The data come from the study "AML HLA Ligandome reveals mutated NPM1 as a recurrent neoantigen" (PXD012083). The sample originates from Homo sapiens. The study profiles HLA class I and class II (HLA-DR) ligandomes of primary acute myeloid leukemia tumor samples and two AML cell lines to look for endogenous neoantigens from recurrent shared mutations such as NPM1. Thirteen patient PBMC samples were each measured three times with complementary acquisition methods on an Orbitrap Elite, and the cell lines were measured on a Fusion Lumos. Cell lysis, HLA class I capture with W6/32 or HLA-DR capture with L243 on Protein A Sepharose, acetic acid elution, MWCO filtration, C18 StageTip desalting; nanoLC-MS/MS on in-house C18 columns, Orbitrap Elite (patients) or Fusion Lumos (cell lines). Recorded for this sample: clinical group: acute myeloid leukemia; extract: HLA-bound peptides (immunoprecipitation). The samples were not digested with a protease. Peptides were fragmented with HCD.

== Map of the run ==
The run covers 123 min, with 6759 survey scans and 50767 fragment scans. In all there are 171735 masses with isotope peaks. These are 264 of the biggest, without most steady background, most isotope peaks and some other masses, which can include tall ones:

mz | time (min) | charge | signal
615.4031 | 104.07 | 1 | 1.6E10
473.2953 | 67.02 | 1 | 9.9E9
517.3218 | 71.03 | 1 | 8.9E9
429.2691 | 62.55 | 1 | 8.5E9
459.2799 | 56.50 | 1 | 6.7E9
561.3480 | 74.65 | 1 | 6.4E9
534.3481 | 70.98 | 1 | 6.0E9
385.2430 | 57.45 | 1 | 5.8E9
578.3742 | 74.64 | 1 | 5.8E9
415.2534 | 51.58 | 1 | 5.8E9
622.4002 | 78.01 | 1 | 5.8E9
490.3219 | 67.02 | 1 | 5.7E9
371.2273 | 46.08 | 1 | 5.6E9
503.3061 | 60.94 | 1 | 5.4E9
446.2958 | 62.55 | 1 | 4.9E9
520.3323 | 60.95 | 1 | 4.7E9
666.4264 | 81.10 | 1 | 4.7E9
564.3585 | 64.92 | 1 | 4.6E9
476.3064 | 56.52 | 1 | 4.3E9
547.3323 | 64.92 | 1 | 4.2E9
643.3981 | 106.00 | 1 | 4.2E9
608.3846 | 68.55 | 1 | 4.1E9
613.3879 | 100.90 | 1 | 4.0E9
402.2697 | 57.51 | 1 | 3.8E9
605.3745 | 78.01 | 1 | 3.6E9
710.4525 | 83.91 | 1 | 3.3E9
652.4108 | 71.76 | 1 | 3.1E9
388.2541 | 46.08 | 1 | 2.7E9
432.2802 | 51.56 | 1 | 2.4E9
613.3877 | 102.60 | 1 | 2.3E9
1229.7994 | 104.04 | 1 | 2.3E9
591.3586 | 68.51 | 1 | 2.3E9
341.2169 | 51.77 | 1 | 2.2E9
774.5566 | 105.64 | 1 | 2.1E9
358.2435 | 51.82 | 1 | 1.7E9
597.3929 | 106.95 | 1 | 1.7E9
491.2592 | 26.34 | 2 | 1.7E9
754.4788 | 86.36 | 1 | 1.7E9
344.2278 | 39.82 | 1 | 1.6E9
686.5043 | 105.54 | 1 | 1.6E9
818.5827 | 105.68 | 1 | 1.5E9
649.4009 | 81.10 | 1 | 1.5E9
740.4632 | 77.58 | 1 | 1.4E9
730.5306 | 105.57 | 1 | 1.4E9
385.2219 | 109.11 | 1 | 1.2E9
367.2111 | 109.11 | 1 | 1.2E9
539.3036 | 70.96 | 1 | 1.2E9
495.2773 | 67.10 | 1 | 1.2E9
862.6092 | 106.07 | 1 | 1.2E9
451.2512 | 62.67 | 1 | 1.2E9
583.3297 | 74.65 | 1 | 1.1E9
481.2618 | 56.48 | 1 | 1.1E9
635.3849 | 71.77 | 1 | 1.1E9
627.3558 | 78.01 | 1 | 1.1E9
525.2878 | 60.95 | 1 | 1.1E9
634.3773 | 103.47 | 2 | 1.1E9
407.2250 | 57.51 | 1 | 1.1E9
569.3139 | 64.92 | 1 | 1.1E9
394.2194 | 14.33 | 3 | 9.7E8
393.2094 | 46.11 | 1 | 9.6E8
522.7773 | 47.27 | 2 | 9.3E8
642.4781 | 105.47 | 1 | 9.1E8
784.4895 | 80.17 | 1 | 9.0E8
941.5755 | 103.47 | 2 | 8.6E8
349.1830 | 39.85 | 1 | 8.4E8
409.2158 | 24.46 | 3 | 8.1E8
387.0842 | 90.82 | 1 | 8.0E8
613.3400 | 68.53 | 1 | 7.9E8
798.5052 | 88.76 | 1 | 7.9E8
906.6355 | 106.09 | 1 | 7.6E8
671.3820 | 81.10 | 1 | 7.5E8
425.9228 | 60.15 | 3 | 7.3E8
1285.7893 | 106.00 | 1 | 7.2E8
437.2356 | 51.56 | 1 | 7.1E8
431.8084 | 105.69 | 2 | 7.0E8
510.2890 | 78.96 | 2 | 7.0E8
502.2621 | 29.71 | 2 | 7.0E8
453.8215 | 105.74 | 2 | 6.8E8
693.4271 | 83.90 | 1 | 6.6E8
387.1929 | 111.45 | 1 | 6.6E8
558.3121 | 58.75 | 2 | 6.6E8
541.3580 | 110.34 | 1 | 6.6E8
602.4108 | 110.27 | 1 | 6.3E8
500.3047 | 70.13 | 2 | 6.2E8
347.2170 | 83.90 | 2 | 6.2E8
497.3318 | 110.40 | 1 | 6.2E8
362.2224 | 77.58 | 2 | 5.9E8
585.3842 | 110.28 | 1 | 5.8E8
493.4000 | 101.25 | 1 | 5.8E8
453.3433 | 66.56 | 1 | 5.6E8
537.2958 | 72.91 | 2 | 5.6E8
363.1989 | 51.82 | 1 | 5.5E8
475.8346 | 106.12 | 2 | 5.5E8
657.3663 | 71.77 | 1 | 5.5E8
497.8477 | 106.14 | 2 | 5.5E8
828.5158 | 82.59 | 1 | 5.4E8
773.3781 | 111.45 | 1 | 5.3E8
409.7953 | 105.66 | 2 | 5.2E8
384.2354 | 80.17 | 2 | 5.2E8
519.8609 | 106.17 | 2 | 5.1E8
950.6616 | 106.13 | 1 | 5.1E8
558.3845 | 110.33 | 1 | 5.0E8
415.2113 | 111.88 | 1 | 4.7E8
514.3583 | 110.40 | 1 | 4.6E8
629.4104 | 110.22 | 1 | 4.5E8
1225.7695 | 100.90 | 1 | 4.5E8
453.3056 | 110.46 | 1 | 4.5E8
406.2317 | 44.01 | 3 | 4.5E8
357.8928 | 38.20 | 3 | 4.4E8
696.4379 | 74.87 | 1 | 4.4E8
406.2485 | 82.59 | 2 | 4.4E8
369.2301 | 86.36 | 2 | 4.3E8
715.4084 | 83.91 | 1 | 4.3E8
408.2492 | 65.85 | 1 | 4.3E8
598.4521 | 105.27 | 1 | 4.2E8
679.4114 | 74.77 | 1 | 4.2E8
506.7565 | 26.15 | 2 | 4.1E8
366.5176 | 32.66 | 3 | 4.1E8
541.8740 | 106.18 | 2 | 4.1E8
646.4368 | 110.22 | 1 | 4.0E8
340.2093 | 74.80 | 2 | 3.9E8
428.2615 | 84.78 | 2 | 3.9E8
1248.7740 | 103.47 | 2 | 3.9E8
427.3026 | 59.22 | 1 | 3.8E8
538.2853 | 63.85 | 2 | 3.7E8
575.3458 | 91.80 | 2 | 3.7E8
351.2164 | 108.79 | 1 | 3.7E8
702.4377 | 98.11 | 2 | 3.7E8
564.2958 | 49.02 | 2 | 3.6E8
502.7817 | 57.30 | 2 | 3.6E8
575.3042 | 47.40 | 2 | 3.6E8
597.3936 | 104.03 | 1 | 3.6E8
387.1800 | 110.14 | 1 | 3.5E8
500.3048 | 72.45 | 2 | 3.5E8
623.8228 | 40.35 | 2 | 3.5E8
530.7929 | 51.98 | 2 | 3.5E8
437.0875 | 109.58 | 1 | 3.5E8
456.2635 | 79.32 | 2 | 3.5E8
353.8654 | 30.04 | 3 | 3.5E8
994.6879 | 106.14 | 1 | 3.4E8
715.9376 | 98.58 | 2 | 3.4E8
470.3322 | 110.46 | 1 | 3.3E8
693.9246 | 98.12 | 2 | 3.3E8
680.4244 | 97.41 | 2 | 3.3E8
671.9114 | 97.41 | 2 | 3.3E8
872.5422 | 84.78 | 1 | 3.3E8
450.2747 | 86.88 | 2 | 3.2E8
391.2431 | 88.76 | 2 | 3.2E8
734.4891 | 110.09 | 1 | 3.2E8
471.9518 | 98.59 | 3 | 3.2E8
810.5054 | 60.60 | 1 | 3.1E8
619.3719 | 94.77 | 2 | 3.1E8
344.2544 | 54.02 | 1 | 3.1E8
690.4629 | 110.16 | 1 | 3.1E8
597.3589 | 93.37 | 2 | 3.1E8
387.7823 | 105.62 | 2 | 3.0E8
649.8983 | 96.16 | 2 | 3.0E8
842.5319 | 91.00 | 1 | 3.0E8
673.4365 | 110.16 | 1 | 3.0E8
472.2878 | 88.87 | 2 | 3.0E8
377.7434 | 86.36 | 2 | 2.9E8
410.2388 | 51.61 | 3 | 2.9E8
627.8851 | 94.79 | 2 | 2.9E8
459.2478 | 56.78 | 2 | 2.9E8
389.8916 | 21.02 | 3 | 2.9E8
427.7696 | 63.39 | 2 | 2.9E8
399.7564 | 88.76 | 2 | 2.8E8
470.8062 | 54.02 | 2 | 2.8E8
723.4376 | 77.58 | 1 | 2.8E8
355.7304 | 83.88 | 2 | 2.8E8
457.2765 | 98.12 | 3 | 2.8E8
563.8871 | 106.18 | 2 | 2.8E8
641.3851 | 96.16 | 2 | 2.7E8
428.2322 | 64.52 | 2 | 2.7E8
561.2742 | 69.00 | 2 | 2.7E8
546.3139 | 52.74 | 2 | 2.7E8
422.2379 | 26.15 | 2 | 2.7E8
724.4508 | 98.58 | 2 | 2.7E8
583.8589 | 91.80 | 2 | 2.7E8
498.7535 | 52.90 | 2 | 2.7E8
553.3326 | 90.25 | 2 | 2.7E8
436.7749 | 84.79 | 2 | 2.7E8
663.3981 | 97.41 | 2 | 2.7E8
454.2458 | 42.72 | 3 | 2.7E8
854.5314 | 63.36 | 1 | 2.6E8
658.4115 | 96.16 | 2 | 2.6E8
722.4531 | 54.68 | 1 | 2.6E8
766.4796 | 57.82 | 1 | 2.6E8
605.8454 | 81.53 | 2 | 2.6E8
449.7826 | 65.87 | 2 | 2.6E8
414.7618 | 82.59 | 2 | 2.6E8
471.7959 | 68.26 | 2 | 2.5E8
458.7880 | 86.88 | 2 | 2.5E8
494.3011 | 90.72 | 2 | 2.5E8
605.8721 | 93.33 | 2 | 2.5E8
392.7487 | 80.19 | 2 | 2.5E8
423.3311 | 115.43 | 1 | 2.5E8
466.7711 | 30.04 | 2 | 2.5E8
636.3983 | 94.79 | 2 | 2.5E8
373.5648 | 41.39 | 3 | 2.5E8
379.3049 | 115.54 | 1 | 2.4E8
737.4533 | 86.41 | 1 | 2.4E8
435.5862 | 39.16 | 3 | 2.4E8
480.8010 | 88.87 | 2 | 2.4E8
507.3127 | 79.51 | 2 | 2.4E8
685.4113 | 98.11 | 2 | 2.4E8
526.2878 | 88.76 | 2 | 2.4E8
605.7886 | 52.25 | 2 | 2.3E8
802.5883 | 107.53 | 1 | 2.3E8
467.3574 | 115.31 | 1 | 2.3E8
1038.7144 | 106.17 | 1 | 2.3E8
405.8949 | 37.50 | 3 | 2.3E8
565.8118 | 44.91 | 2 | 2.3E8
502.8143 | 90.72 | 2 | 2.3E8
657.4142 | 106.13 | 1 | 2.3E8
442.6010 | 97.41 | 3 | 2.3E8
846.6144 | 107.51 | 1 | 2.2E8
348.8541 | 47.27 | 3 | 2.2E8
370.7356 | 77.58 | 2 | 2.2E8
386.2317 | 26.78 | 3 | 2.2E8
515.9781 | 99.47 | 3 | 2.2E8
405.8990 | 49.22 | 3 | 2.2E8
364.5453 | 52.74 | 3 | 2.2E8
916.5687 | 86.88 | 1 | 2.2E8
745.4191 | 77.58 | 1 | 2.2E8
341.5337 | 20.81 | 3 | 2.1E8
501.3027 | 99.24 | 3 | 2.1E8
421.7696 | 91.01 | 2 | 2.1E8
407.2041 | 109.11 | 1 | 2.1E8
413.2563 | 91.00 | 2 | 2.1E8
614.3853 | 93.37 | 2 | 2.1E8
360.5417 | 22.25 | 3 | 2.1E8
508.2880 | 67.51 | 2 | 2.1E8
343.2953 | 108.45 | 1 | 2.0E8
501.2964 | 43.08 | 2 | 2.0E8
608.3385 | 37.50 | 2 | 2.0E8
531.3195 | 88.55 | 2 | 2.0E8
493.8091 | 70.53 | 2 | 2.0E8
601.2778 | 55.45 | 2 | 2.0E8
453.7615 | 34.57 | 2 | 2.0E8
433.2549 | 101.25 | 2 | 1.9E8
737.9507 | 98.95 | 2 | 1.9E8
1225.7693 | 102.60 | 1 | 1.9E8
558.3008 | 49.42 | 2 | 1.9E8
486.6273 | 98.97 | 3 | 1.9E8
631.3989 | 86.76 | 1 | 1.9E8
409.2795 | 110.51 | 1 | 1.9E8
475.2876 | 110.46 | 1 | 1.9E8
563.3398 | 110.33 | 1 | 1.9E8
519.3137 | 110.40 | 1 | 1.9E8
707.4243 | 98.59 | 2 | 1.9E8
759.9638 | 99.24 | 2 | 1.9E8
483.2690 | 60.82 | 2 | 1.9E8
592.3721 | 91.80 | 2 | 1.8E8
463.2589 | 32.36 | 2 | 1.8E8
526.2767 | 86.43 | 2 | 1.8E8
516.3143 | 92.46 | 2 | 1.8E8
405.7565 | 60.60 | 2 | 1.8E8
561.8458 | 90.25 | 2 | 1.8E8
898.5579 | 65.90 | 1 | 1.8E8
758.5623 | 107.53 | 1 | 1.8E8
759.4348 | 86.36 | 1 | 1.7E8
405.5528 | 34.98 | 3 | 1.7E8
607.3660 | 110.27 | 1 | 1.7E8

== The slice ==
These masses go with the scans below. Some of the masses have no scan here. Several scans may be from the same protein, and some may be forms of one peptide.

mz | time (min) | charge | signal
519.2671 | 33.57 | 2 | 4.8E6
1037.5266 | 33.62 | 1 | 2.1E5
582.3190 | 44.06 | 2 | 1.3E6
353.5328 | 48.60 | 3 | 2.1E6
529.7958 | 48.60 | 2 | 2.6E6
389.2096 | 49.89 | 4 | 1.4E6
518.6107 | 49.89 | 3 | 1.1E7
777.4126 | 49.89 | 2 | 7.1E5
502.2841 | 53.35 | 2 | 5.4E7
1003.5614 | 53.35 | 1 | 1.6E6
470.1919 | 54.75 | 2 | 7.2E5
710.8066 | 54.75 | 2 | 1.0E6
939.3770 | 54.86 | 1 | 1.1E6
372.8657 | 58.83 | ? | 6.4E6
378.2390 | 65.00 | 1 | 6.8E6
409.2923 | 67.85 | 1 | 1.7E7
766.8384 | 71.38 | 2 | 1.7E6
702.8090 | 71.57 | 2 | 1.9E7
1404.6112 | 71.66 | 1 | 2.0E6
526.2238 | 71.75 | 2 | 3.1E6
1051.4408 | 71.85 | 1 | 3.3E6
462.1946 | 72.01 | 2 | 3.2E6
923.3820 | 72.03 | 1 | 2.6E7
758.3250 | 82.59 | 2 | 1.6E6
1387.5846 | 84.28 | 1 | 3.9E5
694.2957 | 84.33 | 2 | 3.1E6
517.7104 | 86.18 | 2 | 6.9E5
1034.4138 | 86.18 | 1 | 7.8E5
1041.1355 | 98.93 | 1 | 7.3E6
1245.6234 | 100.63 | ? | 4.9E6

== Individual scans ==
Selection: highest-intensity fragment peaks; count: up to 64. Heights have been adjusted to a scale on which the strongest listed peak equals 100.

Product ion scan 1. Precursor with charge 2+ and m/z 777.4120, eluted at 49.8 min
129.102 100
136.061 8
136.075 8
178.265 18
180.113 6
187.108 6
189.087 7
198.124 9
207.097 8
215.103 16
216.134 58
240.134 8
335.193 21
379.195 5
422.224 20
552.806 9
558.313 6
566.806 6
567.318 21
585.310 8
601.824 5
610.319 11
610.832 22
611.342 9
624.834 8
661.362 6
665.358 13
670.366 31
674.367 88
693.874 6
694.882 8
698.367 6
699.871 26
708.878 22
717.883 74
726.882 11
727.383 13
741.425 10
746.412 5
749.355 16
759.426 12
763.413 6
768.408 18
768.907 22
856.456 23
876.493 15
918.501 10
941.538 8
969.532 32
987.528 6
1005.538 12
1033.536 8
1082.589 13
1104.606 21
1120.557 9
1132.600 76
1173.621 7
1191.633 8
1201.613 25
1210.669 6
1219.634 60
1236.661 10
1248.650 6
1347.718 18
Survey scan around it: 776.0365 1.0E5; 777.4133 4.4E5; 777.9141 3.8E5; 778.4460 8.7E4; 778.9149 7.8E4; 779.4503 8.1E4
Proposed peptide: VDEKLRDLYSKST (0.99)
Source protein: Apolipoprotein C-II (APOC2, P02655)
Annotated peaks:
y2	207.097
y3	335.193
y4	422.224
y6	698.367
y9	1082.589
y10	1210.669
y11^2+	670.366
b2	215.103
b6	741.425
b7	856.456
b8	969.532
b9	1132.600
b9^2+	566.806
b10	1219.634
b10^2+	610.319
b11	1347.718
b11^2+	674.367
b12^2+	717.883
y2-H2O	189.087
y11-H2O^2+	661.362
b5-H2O	567.318
b10-H2O	1201.613
b11-H2O^2+	665.358
b12-H2O^2+	708.878
a2	187.108
a8	941.538
a9	1104.606
a10	1191.633
parent-H2O^2+	768.408
parent-NH3^2+	768.907
internal-SK-H2O	198.124
internal-SK	216.134
internal-YSK	379.195
imm(Y)	136.075

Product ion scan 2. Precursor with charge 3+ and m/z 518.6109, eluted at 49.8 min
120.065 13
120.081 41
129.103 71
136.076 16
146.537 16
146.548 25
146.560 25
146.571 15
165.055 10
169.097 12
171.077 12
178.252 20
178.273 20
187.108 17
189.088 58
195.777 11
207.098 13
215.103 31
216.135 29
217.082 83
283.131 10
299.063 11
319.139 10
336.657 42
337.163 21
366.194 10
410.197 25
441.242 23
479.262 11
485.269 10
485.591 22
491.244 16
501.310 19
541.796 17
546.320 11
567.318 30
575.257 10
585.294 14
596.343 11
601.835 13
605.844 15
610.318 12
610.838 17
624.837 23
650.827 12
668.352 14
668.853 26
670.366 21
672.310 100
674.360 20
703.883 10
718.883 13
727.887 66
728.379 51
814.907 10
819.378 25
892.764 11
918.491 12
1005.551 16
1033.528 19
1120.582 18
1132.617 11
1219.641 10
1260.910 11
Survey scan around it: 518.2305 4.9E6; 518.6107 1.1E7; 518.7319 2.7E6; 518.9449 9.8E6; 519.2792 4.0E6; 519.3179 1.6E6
The same neutral mass as scan 1, in a different charge state and at about the same time. Recurring here: scan 1's b2, b9, b10, b10^2+, b11^2+, y2 and y11^2+.
Proposed peptide: VDEKLRDLYSKST (0.99)
Source protein: Apolipoprotein C-II (APOC2, P02655)
Annotated peaks:
y1	120.065
y2	207.098
y5	585.294
y9^2+	541.796
y10^2+	605.844
y11^2+	670.366
y12^2+	727.887
y12^3+	485.591
b2	215.103
b8^2+	485.269
b9	1132.617
b10	1219.641
b10^2+	610.318
b11^2+	674.360
y2-H2O	189.088
y12-H2O^2+	718.883
b5-H2O	567.318
a2	187.108
imm(Y)	136.076

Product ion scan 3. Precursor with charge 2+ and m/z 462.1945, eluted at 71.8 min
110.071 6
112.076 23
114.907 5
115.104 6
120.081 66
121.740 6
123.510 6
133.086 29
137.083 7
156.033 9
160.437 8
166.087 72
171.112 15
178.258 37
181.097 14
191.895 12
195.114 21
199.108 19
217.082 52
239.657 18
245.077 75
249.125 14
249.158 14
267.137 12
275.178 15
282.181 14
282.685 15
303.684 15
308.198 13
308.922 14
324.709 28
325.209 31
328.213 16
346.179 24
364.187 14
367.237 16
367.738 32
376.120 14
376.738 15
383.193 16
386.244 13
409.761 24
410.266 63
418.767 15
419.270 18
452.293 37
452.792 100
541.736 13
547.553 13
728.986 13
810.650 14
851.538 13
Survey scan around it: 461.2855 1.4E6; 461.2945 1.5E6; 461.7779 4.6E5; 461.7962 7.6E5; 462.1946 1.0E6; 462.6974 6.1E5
Proposed peptide: DEMPSPTF (0.98)
Source protein: Apolipoprotein C-II (APOC2, P02655)
Annotated peaks:
y1	166.087
y2	267.137
y3	364.187
b2	245.077
b3	376.120
y2-H2O	249.125
y3-H2O	346.179
a2	217.082
internal-PSPT	383.193
imm(F)	120.081

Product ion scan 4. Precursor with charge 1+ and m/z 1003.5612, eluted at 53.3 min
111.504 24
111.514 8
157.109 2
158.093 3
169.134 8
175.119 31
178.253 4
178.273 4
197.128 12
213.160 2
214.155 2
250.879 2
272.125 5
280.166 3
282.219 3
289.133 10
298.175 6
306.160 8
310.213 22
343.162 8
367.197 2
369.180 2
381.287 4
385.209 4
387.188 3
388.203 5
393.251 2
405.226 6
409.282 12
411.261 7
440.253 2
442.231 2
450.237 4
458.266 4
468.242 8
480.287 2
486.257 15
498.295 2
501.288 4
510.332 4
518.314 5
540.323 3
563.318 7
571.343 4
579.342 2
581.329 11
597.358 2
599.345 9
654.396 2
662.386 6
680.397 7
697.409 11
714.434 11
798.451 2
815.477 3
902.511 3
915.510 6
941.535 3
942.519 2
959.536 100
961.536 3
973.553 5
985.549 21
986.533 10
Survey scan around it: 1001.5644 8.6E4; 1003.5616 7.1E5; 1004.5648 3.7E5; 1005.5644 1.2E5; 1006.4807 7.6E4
Proposed peptide: TSTPVIVMR (0.99)
Source protein: PAS domain-containing serine/threonine-protein kinase (PASK, Q96RG2)
Annotated peaks:
y1	175.119
y2	306.160
y3	405.226
y4	518.314
y6	714.434
y7	815.477
y8	902.511
b4	387.188
b5	486.257
b6	599.345
y1-H2O	157.109
y4-NH3	501.288
y6-NH3	697.409
y7-NH3	798.451
b4-H2O	369.180
b5-H2O	468.242
b6-H2O	581.329
b7-H2O	680.397
a6	571.343
parent-H2O	985.549
parent-NH3	986.533
internal-TPV-H2O	280.166
internal-TPV	298.175
internal-PVI	310.213
internal-STPV	385.209
internal-PVIV	409.282
internal-TPVI	411.261
internal-PVIVM	540.323

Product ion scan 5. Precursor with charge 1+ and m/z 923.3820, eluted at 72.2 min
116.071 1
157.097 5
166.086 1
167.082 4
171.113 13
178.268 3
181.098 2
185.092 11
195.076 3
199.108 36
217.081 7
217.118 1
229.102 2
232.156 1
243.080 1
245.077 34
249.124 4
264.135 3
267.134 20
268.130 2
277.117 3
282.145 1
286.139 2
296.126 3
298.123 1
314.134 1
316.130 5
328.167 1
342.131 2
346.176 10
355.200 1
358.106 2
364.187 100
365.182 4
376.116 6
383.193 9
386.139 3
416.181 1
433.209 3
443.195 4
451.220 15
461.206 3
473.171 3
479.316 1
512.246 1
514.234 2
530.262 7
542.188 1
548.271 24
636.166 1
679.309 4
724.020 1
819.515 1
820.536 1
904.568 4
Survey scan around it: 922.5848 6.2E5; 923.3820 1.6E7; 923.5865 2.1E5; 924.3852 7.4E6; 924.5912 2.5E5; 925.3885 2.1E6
The same neutral mass as scan 3, in a different charge state and at about the same time. Shared peaks include that scan's b2, b3, y1, y2 and y3.
Proposed peptide: DEMPSPTF (0.99)
Source protein: Apolipoprotein C-II (APOC2, P02655)
Annotated peaks:
y1	166.086
y2	267.134
y3	364.187
y4	451.220
y5	548.271
y6	679.309
b2	245.077
b3	376.116
b4	473.171
y2-H2O	249.124
y3-H2O	346.176
y4-H2O	433.209
y5-H2O	530.262
b5-H2O	542.188
a2	217.081
internal-PS-CO	157.097
internal-PS-H2O	167.082
internal-PT-CO	171.113
internal-PT-H2O	181.098
internal-PS	185.092
internal-PT	199.108
internal-MP	229.102
internal-PSP-H2O	264.135
internal-SPT-H2O	268.130
internal-PSP	282.145
internal-SPT	286.139
internal-MPS-H2O	298.123
internal-MPS	316.130
internal-PSPT	383.193

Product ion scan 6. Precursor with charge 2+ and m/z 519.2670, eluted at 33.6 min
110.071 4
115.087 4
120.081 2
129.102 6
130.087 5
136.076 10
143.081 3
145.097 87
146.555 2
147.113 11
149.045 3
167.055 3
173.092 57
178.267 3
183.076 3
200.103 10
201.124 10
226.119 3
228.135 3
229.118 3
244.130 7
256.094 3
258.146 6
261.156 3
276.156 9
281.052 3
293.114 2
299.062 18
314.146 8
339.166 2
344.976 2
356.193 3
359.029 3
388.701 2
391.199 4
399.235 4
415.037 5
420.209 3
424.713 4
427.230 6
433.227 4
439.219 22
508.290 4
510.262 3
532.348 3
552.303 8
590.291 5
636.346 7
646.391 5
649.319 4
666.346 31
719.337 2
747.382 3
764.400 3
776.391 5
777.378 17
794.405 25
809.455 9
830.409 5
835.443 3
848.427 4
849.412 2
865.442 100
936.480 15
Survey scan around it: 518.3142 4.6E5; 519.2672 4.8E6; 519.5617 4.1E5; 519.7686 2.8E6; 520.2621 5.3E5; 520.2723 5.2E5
Proposed peptide: TAAQNLYEK (0.99)
Source protein: Apolipoprotein C-II (APOC2, P02655)
Annotated peaks:
y1	147.113
y2	276.156
y3	439.219
y4	552.303
y5	666.346
y6	794.405
y7	865.442
y7^2+	433.227
y8	936.480
b2	173.092
b3	244.130
y1-H2O	129.102
y1-NH3	130.087
y2-H2O	258.146
y5-NH3	649.319
y6-H2O	776.391
y6-NH3	777.378
y6-H2O^2+	388.701
y7-NH3^2+	424.713
b3-H2O	226.119
a2	145.097
parent-H2O^2+	510.262
internal-AA-CO	115.087
internal-AA	143.081
internal-AQ	200.103
internal-NL	228.135
internal-YE	293.114
internal-AQN	314.146
internal-QNL	356.193
internal-NLY	391.199
internal-AQNL	427.230
imm(Y)	136.076

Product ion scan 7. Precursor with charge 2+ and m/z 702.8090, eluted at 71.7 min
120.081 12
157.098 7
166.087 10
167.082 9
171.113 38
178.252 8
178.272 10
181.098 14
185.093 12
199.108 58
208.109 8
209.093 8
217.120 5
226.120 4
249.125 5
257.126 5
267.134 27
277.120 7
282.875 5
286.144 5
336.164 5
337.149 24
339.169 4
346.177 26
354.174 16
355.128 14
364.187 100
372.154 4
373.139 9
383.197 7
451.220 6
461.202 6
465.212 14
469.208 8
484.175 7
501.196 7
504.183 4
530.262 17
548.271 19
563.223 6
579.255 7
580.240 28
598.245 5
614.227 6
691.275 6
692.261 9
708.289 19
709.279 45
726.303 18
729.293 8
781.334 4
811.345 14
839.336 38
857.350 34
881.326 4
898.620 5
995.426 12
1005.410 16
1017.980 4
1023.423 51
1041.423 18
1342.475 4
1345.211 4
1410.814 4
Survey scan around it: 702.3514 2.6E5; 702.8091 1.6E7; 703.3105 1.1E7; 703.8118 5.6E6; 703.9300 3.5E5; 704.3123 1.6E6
Relative to scan 5, the neutral mass is about 481.23 Da heavier. Shared peaks include scan 5's y1, y2, y3, y4 and y5. Moved by the same mass: that scan's b2 to 726.303 (b6 here), b3 to 857.350 (b7 here).
Proposed peptide: QPQQDEMPSPTF (0.99)
Source protein: Apolipoprotein C-II (APOC2, P02655)
Annotated peaks:
y1	166.087
y2	267.134
y3	364.187
y4	451.220
y5	548.271
b2	226.120
b3	354.174
b6	726.303
b7	857.350
b9	1041.423
y2-H2O	249.125
y3-H2O	346.177
y5-H2O	530.262
b2-H2O	208.109
b2-NH3	209.093
b3-H2O	336.164
b3-NH3	337.149
b4-NH3	465.212
b5-H2O	579.255
b5-NH3	580.240
b6-H2O	708.289
b6-NH3	709.279
b7-H2O	839.336
b9-H2O	1023.423
internal-PS-CO	157.098
internal-PS-H2O	167.082
internal-PT-CO	171.113
internal-PT-H2O	181.098
internal-PS	185.093
internal-PT	199.108
internal-QQ	257.126
internal-QQD	372.154
internal-PQQD	469.208
internal-QQDE	501.196
internal-PQQDE	598.245
imm(F)	120.081

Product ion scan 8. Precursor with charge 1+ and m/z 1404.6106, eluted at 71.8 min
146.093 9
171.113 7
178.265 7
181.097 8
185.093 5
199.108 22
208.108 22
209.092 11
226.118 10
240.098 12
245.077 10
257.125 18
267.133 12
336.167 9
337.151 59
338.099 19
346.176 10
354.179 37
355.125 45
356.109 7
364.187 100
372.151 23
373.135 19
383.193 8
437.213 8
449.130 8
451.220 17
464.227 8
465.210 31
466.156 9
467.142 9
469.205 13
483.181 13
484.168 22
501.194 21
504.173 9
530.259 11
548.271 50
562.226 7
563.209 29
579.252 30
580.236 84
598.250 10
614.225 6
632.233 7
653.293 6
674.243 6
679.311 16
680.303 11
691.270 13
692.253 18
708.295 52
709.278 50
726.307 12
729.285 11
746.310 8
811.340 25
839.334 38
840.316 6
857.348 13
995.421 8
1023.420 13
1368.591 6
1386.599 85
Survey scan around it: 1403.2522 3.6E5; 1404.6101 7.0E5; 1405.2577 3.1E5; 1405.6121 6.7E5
Same neutral mass as scan 7, in a different charge state and at about the same time. Shared peaks include that scan's b2, b3, b6, b7, y2, y3, y4 and y5.
Proposed peptide: QPQQDEMPSPTF (0.99)
Source protein: Apolipoprotein C-II (APOC2, P02655)
Annotated peaks:
y2	267.133
y3	364.187
y4	451.220
y5	548.271
y6	679.311
b2	226.118
b3	354.179
b6	726.307
b7	857.348
y3-H2O	346.176
b6-H2O	708.295
b6-NH3	709.278
b7-H2O	839.334
b7-NH3	840.316
b9-H2O	1023.420
parent-H2O	1386.599
internal-QDE-H2O	355.125
internal-QQD	372.151
internal-QDE	373.135
internal-PSPT	383.193
internal-PQQD	469.205
internal-QQDE	501.194
internal-QDEM	504.173
internal-PQQDE	598.250
internal-PQQDEM	729.285

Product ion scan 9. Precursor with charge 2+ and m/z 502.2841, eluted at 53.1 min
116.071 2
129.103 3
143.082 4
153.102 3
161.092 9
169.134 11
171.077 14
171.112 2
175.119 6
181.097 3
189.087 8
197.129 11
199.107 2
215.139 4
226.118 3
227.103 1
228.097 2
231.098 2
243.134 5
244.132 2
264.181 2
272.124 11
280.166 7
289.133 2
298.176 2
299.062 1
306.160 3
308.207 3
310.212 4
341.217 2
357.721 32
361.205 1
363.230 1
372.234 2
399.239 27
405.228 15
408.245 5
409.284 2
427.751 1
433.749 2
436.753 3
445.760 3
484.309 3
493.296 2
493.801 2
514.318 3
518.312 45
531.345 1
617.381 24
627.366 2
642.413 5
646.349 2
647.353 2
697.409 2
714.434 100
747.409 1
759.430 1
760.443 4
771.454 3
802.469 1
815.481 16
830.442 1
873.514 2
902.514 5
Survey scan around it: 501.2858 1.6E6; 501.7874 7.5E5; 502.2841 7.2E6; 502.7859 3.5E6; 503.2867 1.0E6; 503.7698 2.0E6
The same neutral mass as scan 4, in a different charge state and at about the same time. The peaks in common include scan 4's y1, y2, y3, y4, y6, y7 and y8.
Proposed peptide: TSTPVIVMR (0.99)
Source protein: PAS domain-containing serine/threonine-protein kinase (PASK, Q96RG2)
Annotated peaks:
y1	175.119
y2	306.160
y3	405.228
y4	518.312
y5	617.381
y6	714.434
y6^2+	357.721
y7	815.481
y7^2+	408.245
y8	902.514
b2	189.087
y2-NH3	289.133
y6-NH3	697.409
y7-H2O^2+	399.239
b2-H2O	171.077
b3-H2O	272.124
a2	161.092
internal-PV-CO	169.134
internal-TP-CO	171.112
internal-TP-H2O	181.097
internal-PV	197.129
internal-TP	199.107
internal-TPV-H2O	280.166
internal-TPV	298.176
internal-PVI	310.212
internal-PVIV	409.284

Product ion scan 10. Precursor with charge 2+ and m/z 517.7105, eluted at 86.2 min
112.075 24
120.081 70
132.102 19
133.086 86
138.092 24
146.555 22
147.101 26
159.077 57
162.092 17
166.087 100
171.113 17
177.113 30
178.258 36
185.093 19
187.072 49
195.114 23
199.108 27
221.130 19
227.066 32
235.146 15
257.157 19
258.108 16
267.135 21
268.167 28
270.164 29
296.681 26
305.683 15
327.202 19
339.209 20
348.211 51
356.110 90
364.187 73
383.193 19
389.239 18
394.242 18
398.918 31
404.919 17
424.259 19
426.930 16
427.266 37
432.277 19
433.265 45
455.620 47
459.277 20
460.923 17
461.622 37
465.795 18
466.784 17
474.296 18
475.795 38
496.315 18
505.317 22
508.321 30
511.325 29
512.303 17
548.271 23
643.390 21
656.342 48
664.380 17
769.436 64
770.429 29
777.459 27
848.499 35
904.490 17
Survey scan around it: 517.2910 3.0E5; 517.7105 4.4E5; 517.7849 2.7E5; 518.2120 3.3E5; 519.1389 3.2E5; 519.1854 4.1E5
Compared with scan 5, the neutral mass is about 111.03 Da heavier. Shared peaks include that scan's y1, y2, y3 and y5. Shifted by that mass: scan 5's b2 to 356.110 (b3 here).
Proposed peptide: (-17.03)-QDEMPSPTF (0.99)
Source protein: Apolipoprotein C-II (APOC2, P02655)
Annotated peaks:
y1	166.087
y2	267.135
y3	364.187
y5	548.271
b2	227.066
b3	356.110
internal-PSPT	383.193
imm(F)	120.081

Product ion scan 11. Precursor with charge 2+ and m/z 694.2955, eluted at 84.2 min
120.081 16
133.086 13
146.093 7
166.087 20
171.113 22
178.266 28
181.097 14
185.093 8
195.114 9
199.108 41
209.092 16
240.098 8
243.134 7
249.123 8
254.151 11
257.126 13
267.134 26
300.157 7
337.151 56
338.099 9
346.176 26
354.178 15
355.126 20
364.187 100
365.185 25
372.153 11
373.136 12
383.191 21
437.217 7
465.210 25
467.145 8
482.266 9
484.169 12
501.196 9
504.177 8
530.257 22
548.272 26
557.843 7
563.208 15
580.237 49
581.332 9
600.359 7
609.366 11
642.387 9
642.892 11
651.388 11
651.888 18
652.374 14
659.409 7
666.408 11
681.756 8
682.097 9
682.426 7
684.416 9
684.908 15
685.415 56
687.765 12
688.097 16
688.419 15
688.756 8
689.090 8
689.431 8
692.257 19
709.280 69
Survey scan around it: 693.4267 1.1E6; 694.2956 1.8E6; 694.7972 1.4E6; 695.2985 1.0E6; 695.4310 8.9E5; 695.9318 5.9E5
Against scan 8, the neutral mass is about 17.03 Da lighter. Recurring here: scan 8's y2, y3 and y5. Shifted by that mass: scan 8's b2 to 209.092, b3 to 337.151, b6 to 709.280.
Proposed peptide: (-17.03)-QPQQDEMPSPTF (0.99)
Source protein: Apolipoprotein C-II (APOC2, P02655)
Annotated peaks:
y1	166.087
y2	267.134
y3	364.187
y5	548.272
b2	209.092
b3	337.151
b4	465.210
b5	580.237
b6	709.280
y2-H2O	249.123
y3-H2O	346.176
y5-H2O	530.257
b5-NH3	563.208
b6-NH3	692.257
a2	181.097
a4	437.217
internal-PT-CO	171.113
internal-PS	185.093
internal-PT	199.108
internal-QQ	257.126
internal-PQQ	354.178
internal-QDE-H2O	355.126
internal-QQD	372.153
internal-QDE	373.136
internal-PSPT	383.191
internal-QQDE	501.196
internal-QDEM	504.177
imm(F)	120.081

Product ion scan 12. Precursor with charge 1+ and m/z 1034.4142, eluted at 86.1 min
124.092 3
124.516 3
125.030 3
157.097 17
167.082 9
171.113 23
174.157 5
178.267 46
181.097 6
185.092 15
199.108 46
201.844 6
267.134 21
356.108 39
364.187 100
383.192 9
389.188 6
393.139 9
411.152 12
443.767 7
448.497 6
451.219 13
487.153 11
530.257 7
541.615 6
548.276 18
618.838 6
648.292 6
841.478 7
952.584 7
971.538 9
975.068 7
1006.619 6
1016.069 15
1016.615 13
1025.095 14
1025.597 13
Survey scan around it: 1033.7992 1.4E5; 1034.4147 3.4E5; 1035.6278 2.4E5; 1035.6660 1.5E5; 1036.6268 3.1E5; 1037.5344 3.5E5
The same neutral mass as scan 10, in a different charge state and at about the same time. Shared peaks include scan 10's b3, y2, y3 and y5.
Proposed peptide: (-17.03)-QDEMPSPTF (0.99)
Source protein: Apolipoprotein C-II (APOC2, P02655)
Annotated peaks:
y2	267.134
y3	364.187
y4	451.219
y5	548.276
b3	356.108
b4	487.153
y5-H2O	530.257
internal-PSPT	383.192

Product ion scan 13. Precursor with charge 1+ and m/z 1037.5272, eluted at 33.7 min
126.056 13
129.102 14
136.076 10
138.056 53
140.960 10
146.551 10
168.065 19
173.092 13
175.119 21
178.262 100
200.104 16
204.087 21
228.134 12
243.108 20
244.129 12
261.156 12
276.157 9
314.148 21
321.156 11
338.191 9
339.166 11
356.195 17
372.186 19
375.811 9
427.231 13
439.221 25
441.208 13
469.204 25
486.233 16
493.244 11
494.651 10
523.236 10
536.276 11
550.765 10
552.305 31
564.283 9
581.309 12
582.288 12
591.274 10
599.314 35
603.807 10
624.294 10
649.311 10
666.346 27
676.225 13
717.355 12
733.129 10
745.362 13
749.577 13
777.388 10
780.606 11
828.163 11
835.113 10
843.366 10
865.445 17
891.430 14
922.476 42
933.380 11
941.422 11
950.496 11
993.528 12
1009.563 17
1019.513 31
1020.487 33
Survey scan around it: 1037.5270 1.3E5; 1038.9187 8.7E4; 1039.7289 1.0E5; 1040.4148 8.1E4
Same neutral mass as scan 6, at another charge and at about the same time. Shared peaks include scan 6's b2, b3, y2, y3, y4, y5 and y7.
Proposed peptide: TAAQNLYEK (0.99)
Source protein: Apolipoprotein C-II (APOC2, P02655)
Annotated peaks:
y2	276.157
y3	439.221
y4	552.305
y5	666.346
y7	865.445
b2	173.092
b3	244.129
b4	372.186
b5	486.233
b6	599.314
b8	891.430
y1-H2O	129.102
y5-NH3	649.311
y6-NH3	777.388
b5-NH3	469.204
b6-H2O	581.309
b6-NH3	582.288
b7-NH3	745.362
parent-H2O	1019.513
parent-NH3	1020.487
internal-AQN	314.148
internal-QNL	356.195
internal-AQNL	427.231
imm(Y)	136.076

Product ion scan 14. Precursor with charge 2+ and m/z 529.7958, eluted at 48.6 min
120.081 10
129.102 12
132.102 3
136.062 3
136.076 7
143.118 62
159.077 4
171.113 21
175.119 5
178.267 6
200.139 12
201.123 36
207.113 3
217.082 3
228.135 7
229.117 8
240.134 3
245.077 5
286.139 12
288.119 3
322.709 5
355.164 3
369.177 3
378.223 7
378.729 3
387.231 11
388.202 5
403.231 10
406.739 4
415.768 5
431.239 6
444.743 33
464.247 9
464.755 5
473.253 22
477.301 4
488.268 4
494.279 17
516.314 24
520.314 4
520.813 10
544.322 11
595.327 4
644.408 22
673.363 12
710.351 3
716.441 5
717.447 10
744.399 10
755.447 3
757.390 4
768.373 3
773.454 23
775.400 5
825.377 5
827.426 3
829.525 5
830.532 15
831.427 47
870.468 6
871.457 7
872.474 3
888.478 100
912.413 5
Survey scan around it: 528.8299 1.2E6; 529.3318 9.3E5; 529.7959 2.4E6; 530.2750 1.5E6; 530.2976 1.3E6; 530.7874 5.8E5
Proposed peptide: AVDEKLRDL (0.99)
Source protein: Apolipoprotein C-II (APOC2, P02655)
Annotated peaks:
y1	132.102
y3	403.231
y4	516.314
y5	644.408
y5^2+	322.709
y6	773.454
y6^2+	387.231
y7	888.478
y7^2+	444.743
y8^2+	494.279
b2	171.113
b3	286.139
b7^2+	406.739
b8^2+	464.247
y2-H2O	229.117
y6-H2O	755.447
y6-H2O^2+	378.223
y7-H2O	870.468
y7-NH3	871.457
a2	143.118
internal-DE-CO	217.082
internal-DE	245.077

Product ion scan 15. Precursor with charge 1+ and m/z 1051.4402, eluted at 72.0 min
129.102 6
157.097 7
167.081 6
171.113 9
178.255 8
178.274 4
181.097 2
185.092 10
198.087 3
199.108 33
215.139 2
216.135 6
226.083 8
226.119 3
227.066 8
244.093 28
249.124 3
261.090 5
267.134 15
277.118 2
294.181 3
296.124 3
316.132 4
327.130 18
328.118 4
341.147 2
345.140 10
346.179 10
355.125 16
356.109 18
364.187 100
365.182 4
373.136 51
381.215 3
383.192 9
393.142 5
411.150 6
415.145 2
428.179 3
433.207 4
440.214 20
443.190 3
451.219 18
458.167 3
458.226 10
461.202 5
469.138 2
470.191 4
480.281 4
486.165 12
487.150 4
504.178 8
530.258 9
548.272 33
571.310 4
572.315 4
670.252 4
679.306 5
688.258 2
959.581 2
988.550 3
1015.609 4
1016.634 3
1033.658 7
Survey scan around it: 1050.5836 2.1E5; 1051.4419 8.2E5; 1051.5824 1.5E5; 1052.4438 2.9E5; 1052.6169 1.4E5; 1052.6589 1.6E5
Relative to scan 12, this peptide measures about 17.03 Da heavier. Recurring here: scan 12's y2, y3, y4 and y5. Shifted by that mass: scan 12's b3 to 373.136, b4 to 504.178.
Proposed peptide: QDEMPSPTF (0.99)
Source protein: Apolipoprotein C-II (APOC2, P02655)
Annotated peaks:
y2	267.134
y3	364.187
y4	451.219
y5	548.272
y6	679.306
b2	244.093
b3	373.136
b4	504.178
b6	688.258
y2-H2O	249.124
y3-H2O	346.179
y4-H2O	433.207
y5-H2O	530.258
b4-H2O	486.165
b4-NH3	487.150
b6-H2O	670.252
a3	345.140
internal-PS-CO	157.097
internal-PS-H2O	167.081
internal-PT-CO	171.113
internal-PT-H2O	181.097
internal-PS	185.092
internal-PT	199.108
internal-EM	261.090
internal-MPS	316.132
internal-PSPT	383.192

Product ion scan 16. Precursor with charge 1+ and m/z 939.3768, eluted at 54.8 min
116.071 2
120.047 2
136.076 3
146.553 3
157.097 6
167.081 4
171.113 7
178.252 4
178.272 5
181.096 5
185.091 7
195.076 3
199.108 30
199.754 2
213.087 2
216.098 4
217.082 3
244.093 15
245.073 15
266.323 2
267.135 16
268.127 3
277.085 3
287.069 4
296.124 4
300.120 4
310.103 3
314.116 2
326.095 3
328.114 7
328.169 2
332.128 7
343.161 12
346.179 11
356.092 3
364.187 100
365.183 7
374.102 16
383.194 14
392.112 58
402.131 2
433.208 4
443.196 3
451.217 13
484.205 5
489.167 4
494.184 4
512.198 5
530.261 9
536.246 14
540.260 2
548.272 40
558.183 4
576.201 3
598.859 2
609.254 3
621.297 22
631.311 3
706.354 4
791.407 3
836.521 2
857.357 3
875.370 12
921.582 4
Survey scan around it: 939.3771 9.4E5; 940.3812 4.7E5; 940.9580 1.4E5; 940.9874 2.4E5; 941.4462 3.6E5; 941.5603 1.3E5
Compared with scan 5, this peptide measures about 15.99 Da heavier. Shared peaks include scan 5's b2, y2, y3, y4 and y5. Shifted by that mass: that scan's b3 to 392.112, b4 to 489.167.
Proposed peptide: DEM(+15.99)PSPTF (0.99)
Source protein: Apolipoprotein C-II (APOC2, P02655)
Annotated peaks:
y2	267.135
y3	364.187
y4	451.217
y5	548.272
b2	245.073
b3	392.112
b4	489.167
b5	576.201
y3-H2O	346.179
y4-H2O	433.208
y5-H2O	530.261
y6-CH4SO	631.311
b3-CH4SO	328.114
b5-CH4SO	512.198
b5-H2O	558.183
b6-CH4SO	609.254
a2	217.082
internal-PS-CO	157.097
internal-PS-H2O	167.081
internal-PT-CO	171.113
internal-PT-H2O	181.096
internal-PS	185.091
internal-PT	199.108
internal-EM(+15.99)	277.085
internal-M(+15.99)PS-H2O	314.116
internal-M(+15.99)PS	332.128
internal-PSPT	383.194

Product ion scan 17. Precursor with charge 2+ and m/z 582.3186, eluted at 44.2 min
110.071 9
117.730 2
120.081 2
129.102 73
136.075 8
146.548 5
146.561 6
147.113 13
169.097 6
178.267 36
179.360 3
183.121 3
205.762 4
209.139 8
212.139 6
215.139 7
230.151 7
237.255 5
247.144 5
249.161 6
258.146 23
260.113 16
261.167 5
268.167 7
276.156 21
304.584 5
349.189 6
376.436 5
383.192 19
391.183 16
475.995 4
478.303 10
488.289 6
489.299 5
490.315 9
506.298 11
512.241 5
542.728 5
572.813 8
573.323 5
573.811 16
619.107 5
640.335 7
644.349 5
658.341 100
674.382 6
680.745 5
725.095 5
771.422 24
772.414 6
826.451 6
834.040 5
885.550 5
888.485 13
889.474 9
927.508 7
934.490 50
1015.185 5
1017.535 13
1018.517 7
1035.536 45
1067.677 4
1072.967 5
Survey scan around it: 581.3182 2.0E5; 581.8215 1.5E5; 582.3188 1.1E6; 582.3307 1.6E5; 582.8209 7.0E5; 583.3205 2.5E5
Proposed peptide: KTYLPAVDEK (0.99)
Source protein: Apolipoprotein C-II (APOC2, P02655)
Annotated peaks:
y1	147.113
y2	276.156
y3	391.183
y6	658.341
y7	771.422
y8	934.490
y9	1035.536
b2	230.151
b4	506.298
b6	674.382
b8	888.485
b9	1017.535
y1-H2O	129.102
y2-H2O	258.146
y6-H2O	640.335
y9-NH3	1018.517
b2-H2O	212.139
b4-H2O	488.289
a4	478.303
parent-NH3^2+	573.811
internal-PA	169.097
internal-PAV	268.167
internal-PAVD	383.192
imm(Y)	136.075

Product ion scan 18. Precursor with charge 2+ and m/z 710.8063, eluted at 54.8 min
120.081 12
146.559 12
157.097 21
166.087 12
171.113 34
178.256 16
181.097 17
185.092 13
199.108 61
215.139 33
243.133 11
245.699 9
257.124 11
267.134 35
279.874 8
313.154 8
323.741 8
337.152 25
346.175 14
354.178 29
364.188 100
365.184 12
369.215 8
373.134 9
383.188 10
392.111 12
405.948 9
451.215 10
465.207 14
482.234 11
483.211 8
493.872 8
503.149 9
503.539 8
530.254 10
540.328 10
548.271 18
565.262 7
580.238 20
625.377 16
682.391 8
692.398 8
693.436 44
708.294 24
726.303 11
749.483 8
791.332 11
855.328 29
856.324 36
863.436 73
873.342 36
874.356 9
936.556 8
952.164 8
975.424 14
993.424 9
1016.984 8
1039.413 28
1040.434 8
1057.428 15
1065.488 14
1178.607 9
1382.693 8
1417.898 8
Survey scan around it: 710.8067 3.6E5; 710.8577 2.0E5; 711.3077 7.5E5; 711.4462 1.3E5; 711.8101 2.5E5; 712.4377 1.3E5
Relative to scan 7, the neutral mass is about 15.99 Da heavier. Recurring here: scan 7's b3, b6, y1, y2, y3, y4 and y5. Moved by the same mass: that scan's b7 to 873.342, b9 to 1057.428.
Proposed peptide: QPQQDEM(+15.99)PSPTF (0.99)
Source protein: Apolipoprotein C-II (APOC2, P02655)
Annotated peaks:
y1	166.087
y2	267.134
y3	364.188
y4	451.215
y5	548.271
b3	354.178
b4	482.234
b6	726.303
b7	873.342
b9	1057.428
y3-H2O	346.175
y5-H2O	530.254
b3-NH3	337.152
b4-NH3	465.207
b5-NH3	580.238
b6-H2O	708.294
b7-H2O	855.328
b7-NH3	856.324
b9-CH4SO	993.424
b9-H2O	1039.413
internal-PS-CO	157.097
internal-PT-CO	171.113
internal-PT-H2O	181.097
internal-PS	185.092
internal-PT	199.108
internal-QQ	257.124
internal-QDE	373.134
internal-DEM(+15.99)	392.111
imm(F)	120.081

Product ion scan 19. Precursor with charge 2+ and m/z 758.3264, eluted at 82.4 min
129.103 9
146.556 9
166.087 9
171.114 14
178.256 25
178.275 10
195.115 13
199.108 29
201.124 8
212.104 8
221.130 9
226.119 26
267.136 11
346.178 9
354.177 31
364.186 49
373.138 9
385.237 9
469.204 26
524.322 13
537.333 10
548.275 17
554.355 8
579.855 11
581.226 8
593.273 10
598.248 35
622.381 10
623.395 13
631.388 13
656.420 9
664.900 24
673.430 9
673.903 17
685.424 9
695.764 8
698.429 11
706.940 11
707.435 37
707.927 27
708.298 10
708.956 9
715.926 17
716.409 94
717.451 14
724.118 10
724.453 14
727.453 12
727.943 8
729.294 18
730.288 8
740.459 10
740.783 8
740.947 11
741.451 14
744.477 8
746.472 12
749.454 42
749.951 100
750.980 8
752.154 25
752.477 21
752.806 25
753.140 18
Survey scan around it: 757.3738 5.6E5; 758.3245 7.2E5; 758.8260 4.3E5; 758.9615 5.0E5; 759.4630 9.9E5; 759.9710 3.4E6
Against scan 11, the neutral mass is about 128.06 Da heavier. The peaks in common include scan 11's y1, y2, y3 and y5. Shifted by that mass: scan 11's b4 to 593.273 (b5 here), b5 to 708.298 (b6 here).
Proposed peptide: (-17.03)-QQPQQDEMPSPTF (0.90)
Source protein: Apolipoprotein C-II (APOC2, P02655)
Annotated peaks:
y1	166.087
y2	267.136
y3	364.186
y5	548.275
b5	593.273
b6	708.298
y3-H2O	346.178
a2	212.104

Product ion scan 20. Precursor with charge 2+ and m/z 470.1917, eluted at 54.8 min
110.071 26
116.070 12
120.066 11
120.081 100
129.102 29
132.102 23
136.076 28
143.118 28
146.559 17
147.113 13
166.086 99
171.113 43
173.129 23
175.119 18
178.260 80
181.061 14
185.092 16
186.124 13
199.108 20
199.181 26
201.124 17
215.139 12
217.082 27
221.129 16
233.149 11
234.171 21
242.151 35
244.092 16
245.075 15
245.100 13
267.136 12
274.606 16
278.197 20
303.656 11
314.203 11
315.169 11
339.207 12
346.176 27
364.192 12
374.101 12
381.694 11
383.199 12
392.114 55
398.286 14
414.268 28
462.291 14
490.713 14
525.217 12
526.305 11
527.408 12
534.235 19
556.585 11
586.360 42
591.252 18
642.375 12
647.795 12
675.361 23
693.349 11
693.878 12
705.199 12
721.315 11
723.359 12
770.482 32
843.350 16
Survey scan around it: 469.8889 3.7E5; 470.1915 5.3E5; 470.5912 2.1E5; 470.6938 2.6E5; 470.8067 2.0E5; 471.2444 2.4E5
The same neutral mass as scan 16, at another charge and at about the same time. The peaks in common include that scan's b2, b3, y2 and y3.
Proposed peptide: DEM(+15.99)PSPTF (0.98)
Source protein: Apolipoprotein C-II (APOC2, P02655)
Annotated peaks:
y1	166.086
y2	267.136
y3	364.192
b2	245.075
b3	392.114
y3-H2O	346.176
b3-H2O	374.101
a2	217.082
imm(F)	120.081

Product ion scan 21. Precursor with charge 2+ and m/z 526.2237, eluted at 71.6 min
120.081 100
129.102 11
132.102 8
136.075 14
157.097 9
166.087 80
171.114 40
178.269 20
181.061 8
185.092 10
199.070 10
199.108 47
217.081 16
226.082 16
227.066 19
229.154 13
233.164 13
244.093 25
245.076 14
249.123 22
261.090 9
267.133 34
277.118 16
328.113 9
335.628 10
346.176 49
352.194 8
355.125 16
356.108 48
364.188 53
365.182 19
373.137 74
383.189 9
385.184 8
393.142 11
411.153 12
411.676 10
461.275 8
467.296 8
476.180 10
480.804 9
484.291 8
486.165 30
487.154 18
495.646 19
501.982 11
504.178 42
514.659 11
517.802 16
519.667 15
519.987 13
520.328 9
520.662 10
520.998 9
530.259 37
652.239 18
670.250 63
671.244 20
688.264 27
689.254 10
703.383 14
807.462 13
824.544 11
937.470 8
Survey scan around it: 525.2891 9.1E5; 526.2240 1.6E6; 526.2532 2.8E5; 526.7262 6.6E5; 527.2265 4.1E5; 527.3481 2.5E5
The same neutral mass as scan 15, at another charge and at about the same time. Shared peaks include that scan's b2, b3, b4, b6, y2 and y3.
Proposed peptide: QDEMPSPTF (0.99)
Source protein: Apolipoprotein C-II (APOC2, P02655)
Annotated peaks:
y1	166.087
y2	267.133
y3	364.188
b2	244.093
b3	373.137
b4	504.178
b6	688.264
y2-H2O	249.123
y3-H2O	346.176
y5-H2O	530.259
b2-H2O	226.082
b2-NH3	227.066
b3-H2O	355.125
b3-NH3	356.108
b4-H2O	486.165
b4-NH3	487.154
b6-H2O	670.250
b6-NH3	671.244
a4	476.180
internal-PS-CO	157.097
internal-PT-CO	171.114
internal-PS	185.092
internal-PT	199.108
internal-DE-CO	217.081
internal-DE	245.076
internal-EM	261.090
imm(F)	120.081

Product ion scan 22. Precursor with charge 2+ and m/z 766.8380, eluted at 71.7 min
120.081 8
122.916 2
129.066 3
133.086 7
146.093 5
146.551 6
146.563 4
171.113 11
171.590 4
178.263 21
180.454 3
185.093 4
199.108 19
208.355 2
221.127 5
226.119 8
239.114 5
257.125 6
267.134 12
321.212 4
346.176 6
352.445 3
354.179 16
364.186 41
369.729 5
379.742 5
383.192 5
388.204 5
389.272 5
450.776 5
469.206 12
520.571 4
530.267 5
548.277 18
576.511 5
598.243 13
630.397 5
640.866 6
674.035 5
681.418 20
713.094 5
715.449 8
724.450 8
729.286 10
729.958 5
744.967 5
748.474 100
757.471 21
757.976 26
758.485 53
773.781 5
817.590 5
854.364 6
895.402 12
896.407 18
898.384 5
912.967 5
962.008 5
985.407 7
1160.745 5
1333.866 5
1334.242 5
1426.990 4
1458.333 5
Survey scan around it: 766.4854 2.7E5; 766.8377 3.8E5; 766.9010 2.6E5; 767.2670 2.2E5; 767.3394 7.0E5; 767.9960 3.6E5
Against scan 19, the neutral mass is about 17.02 Da heavier. The peaks in common include that scan's y2, y3 and y5.
Proposed peptide: QQPQQDEMPSPTF (0.99)
Source protein: Apolipoprotein C-II (APOC2, P02655)
Annotated peaks:
y2	267.134
y3	364.186
y5	548.277
b2	257.125
b3	354.179
b7	854.364
b8	985.407
y3-H2O	346.176
y5-H2O	530.267
b2-H2O	239.114
imm(F)	120.081

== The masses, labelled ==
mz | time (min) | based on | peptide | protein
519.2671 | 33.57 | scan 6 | TAAQNLYEK | APOC2
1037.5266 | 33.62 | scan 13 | TAAQNLYEK | APOC2
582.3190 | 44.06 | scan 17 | KTYLPAVDEK | APOC2
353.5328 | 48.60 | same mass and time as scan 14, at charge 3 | AVDEKLRDL | APOC2
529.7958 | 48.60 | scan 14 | AVDEKLRDL | APOC2
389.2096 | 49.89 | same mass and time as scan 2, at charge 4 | VDEKLRDLYSKST | APOC2
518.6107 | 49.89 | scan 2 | VDEKLRDLYSKST | APOC2
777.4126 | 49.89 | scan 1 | VDEKLRDLYSKST | APOC2
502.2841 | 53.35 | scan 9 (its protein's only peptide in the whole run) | TSTPVIVMR | PASK (rests on one peptide)
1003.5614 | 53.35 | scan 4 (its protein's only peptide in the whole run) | TSTPVIVMR | PASK (rests on one peptide)
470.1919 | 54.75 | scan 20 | DEM(+15.99)PSPTF | APOC2
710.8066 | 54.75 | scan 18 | QPQQDEM(+15.99)PSPTF | APOC2
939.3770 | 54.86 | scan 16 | DEM(+15.99)PSPTF | APOC2
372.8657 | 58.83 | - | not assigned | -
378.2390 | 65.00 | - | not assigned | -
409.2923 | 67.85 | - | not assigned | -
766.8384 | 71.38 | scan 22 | QQPQQDEMPSPTF | APOC2
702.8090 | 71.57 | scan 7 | QPQQDEMPSPTF | APOC2
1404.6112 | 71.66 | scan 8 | QPQQDEMPSPTF | APOC2
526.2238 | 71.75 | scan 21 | QDEMPSPTF | APOC2
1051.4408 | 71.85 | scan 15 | QDEMPSPTF | APOC2
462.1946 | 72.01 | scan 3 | DEMPSPTF | APOC2
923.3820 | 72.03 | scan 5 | DEMPSPTF | APOC2
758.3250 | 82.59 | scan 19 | (-17.03)-QQPQQDEMPSPTF | APOC2
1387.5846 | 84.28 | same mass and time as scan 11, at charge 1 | (-17.03)-QPQQDEMPSPTF | APOC2
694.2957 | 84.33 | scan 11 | (-17.03)-QPQQDEMPSPTF | APOC2
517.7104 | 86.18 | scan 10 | (-17.03)-QDEMPSPTF | APOC2
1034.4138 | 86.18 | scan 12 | (-17.03)-QDEMPSPTF | APOC2
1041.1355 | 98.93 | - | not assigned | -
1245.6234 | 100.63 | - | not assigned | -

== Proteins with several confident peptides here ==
- Scans 1, 2, 3, 5, 6, 7, 8, 10, 11, 12, 13, 14, 15, 16, 17, 18, 19, 20, 21 and 22: 8 peptides of Apolipoprotein C-II (APOC2, P02655). These scans cover residues 24-36 and 53-79 of its 101 residues.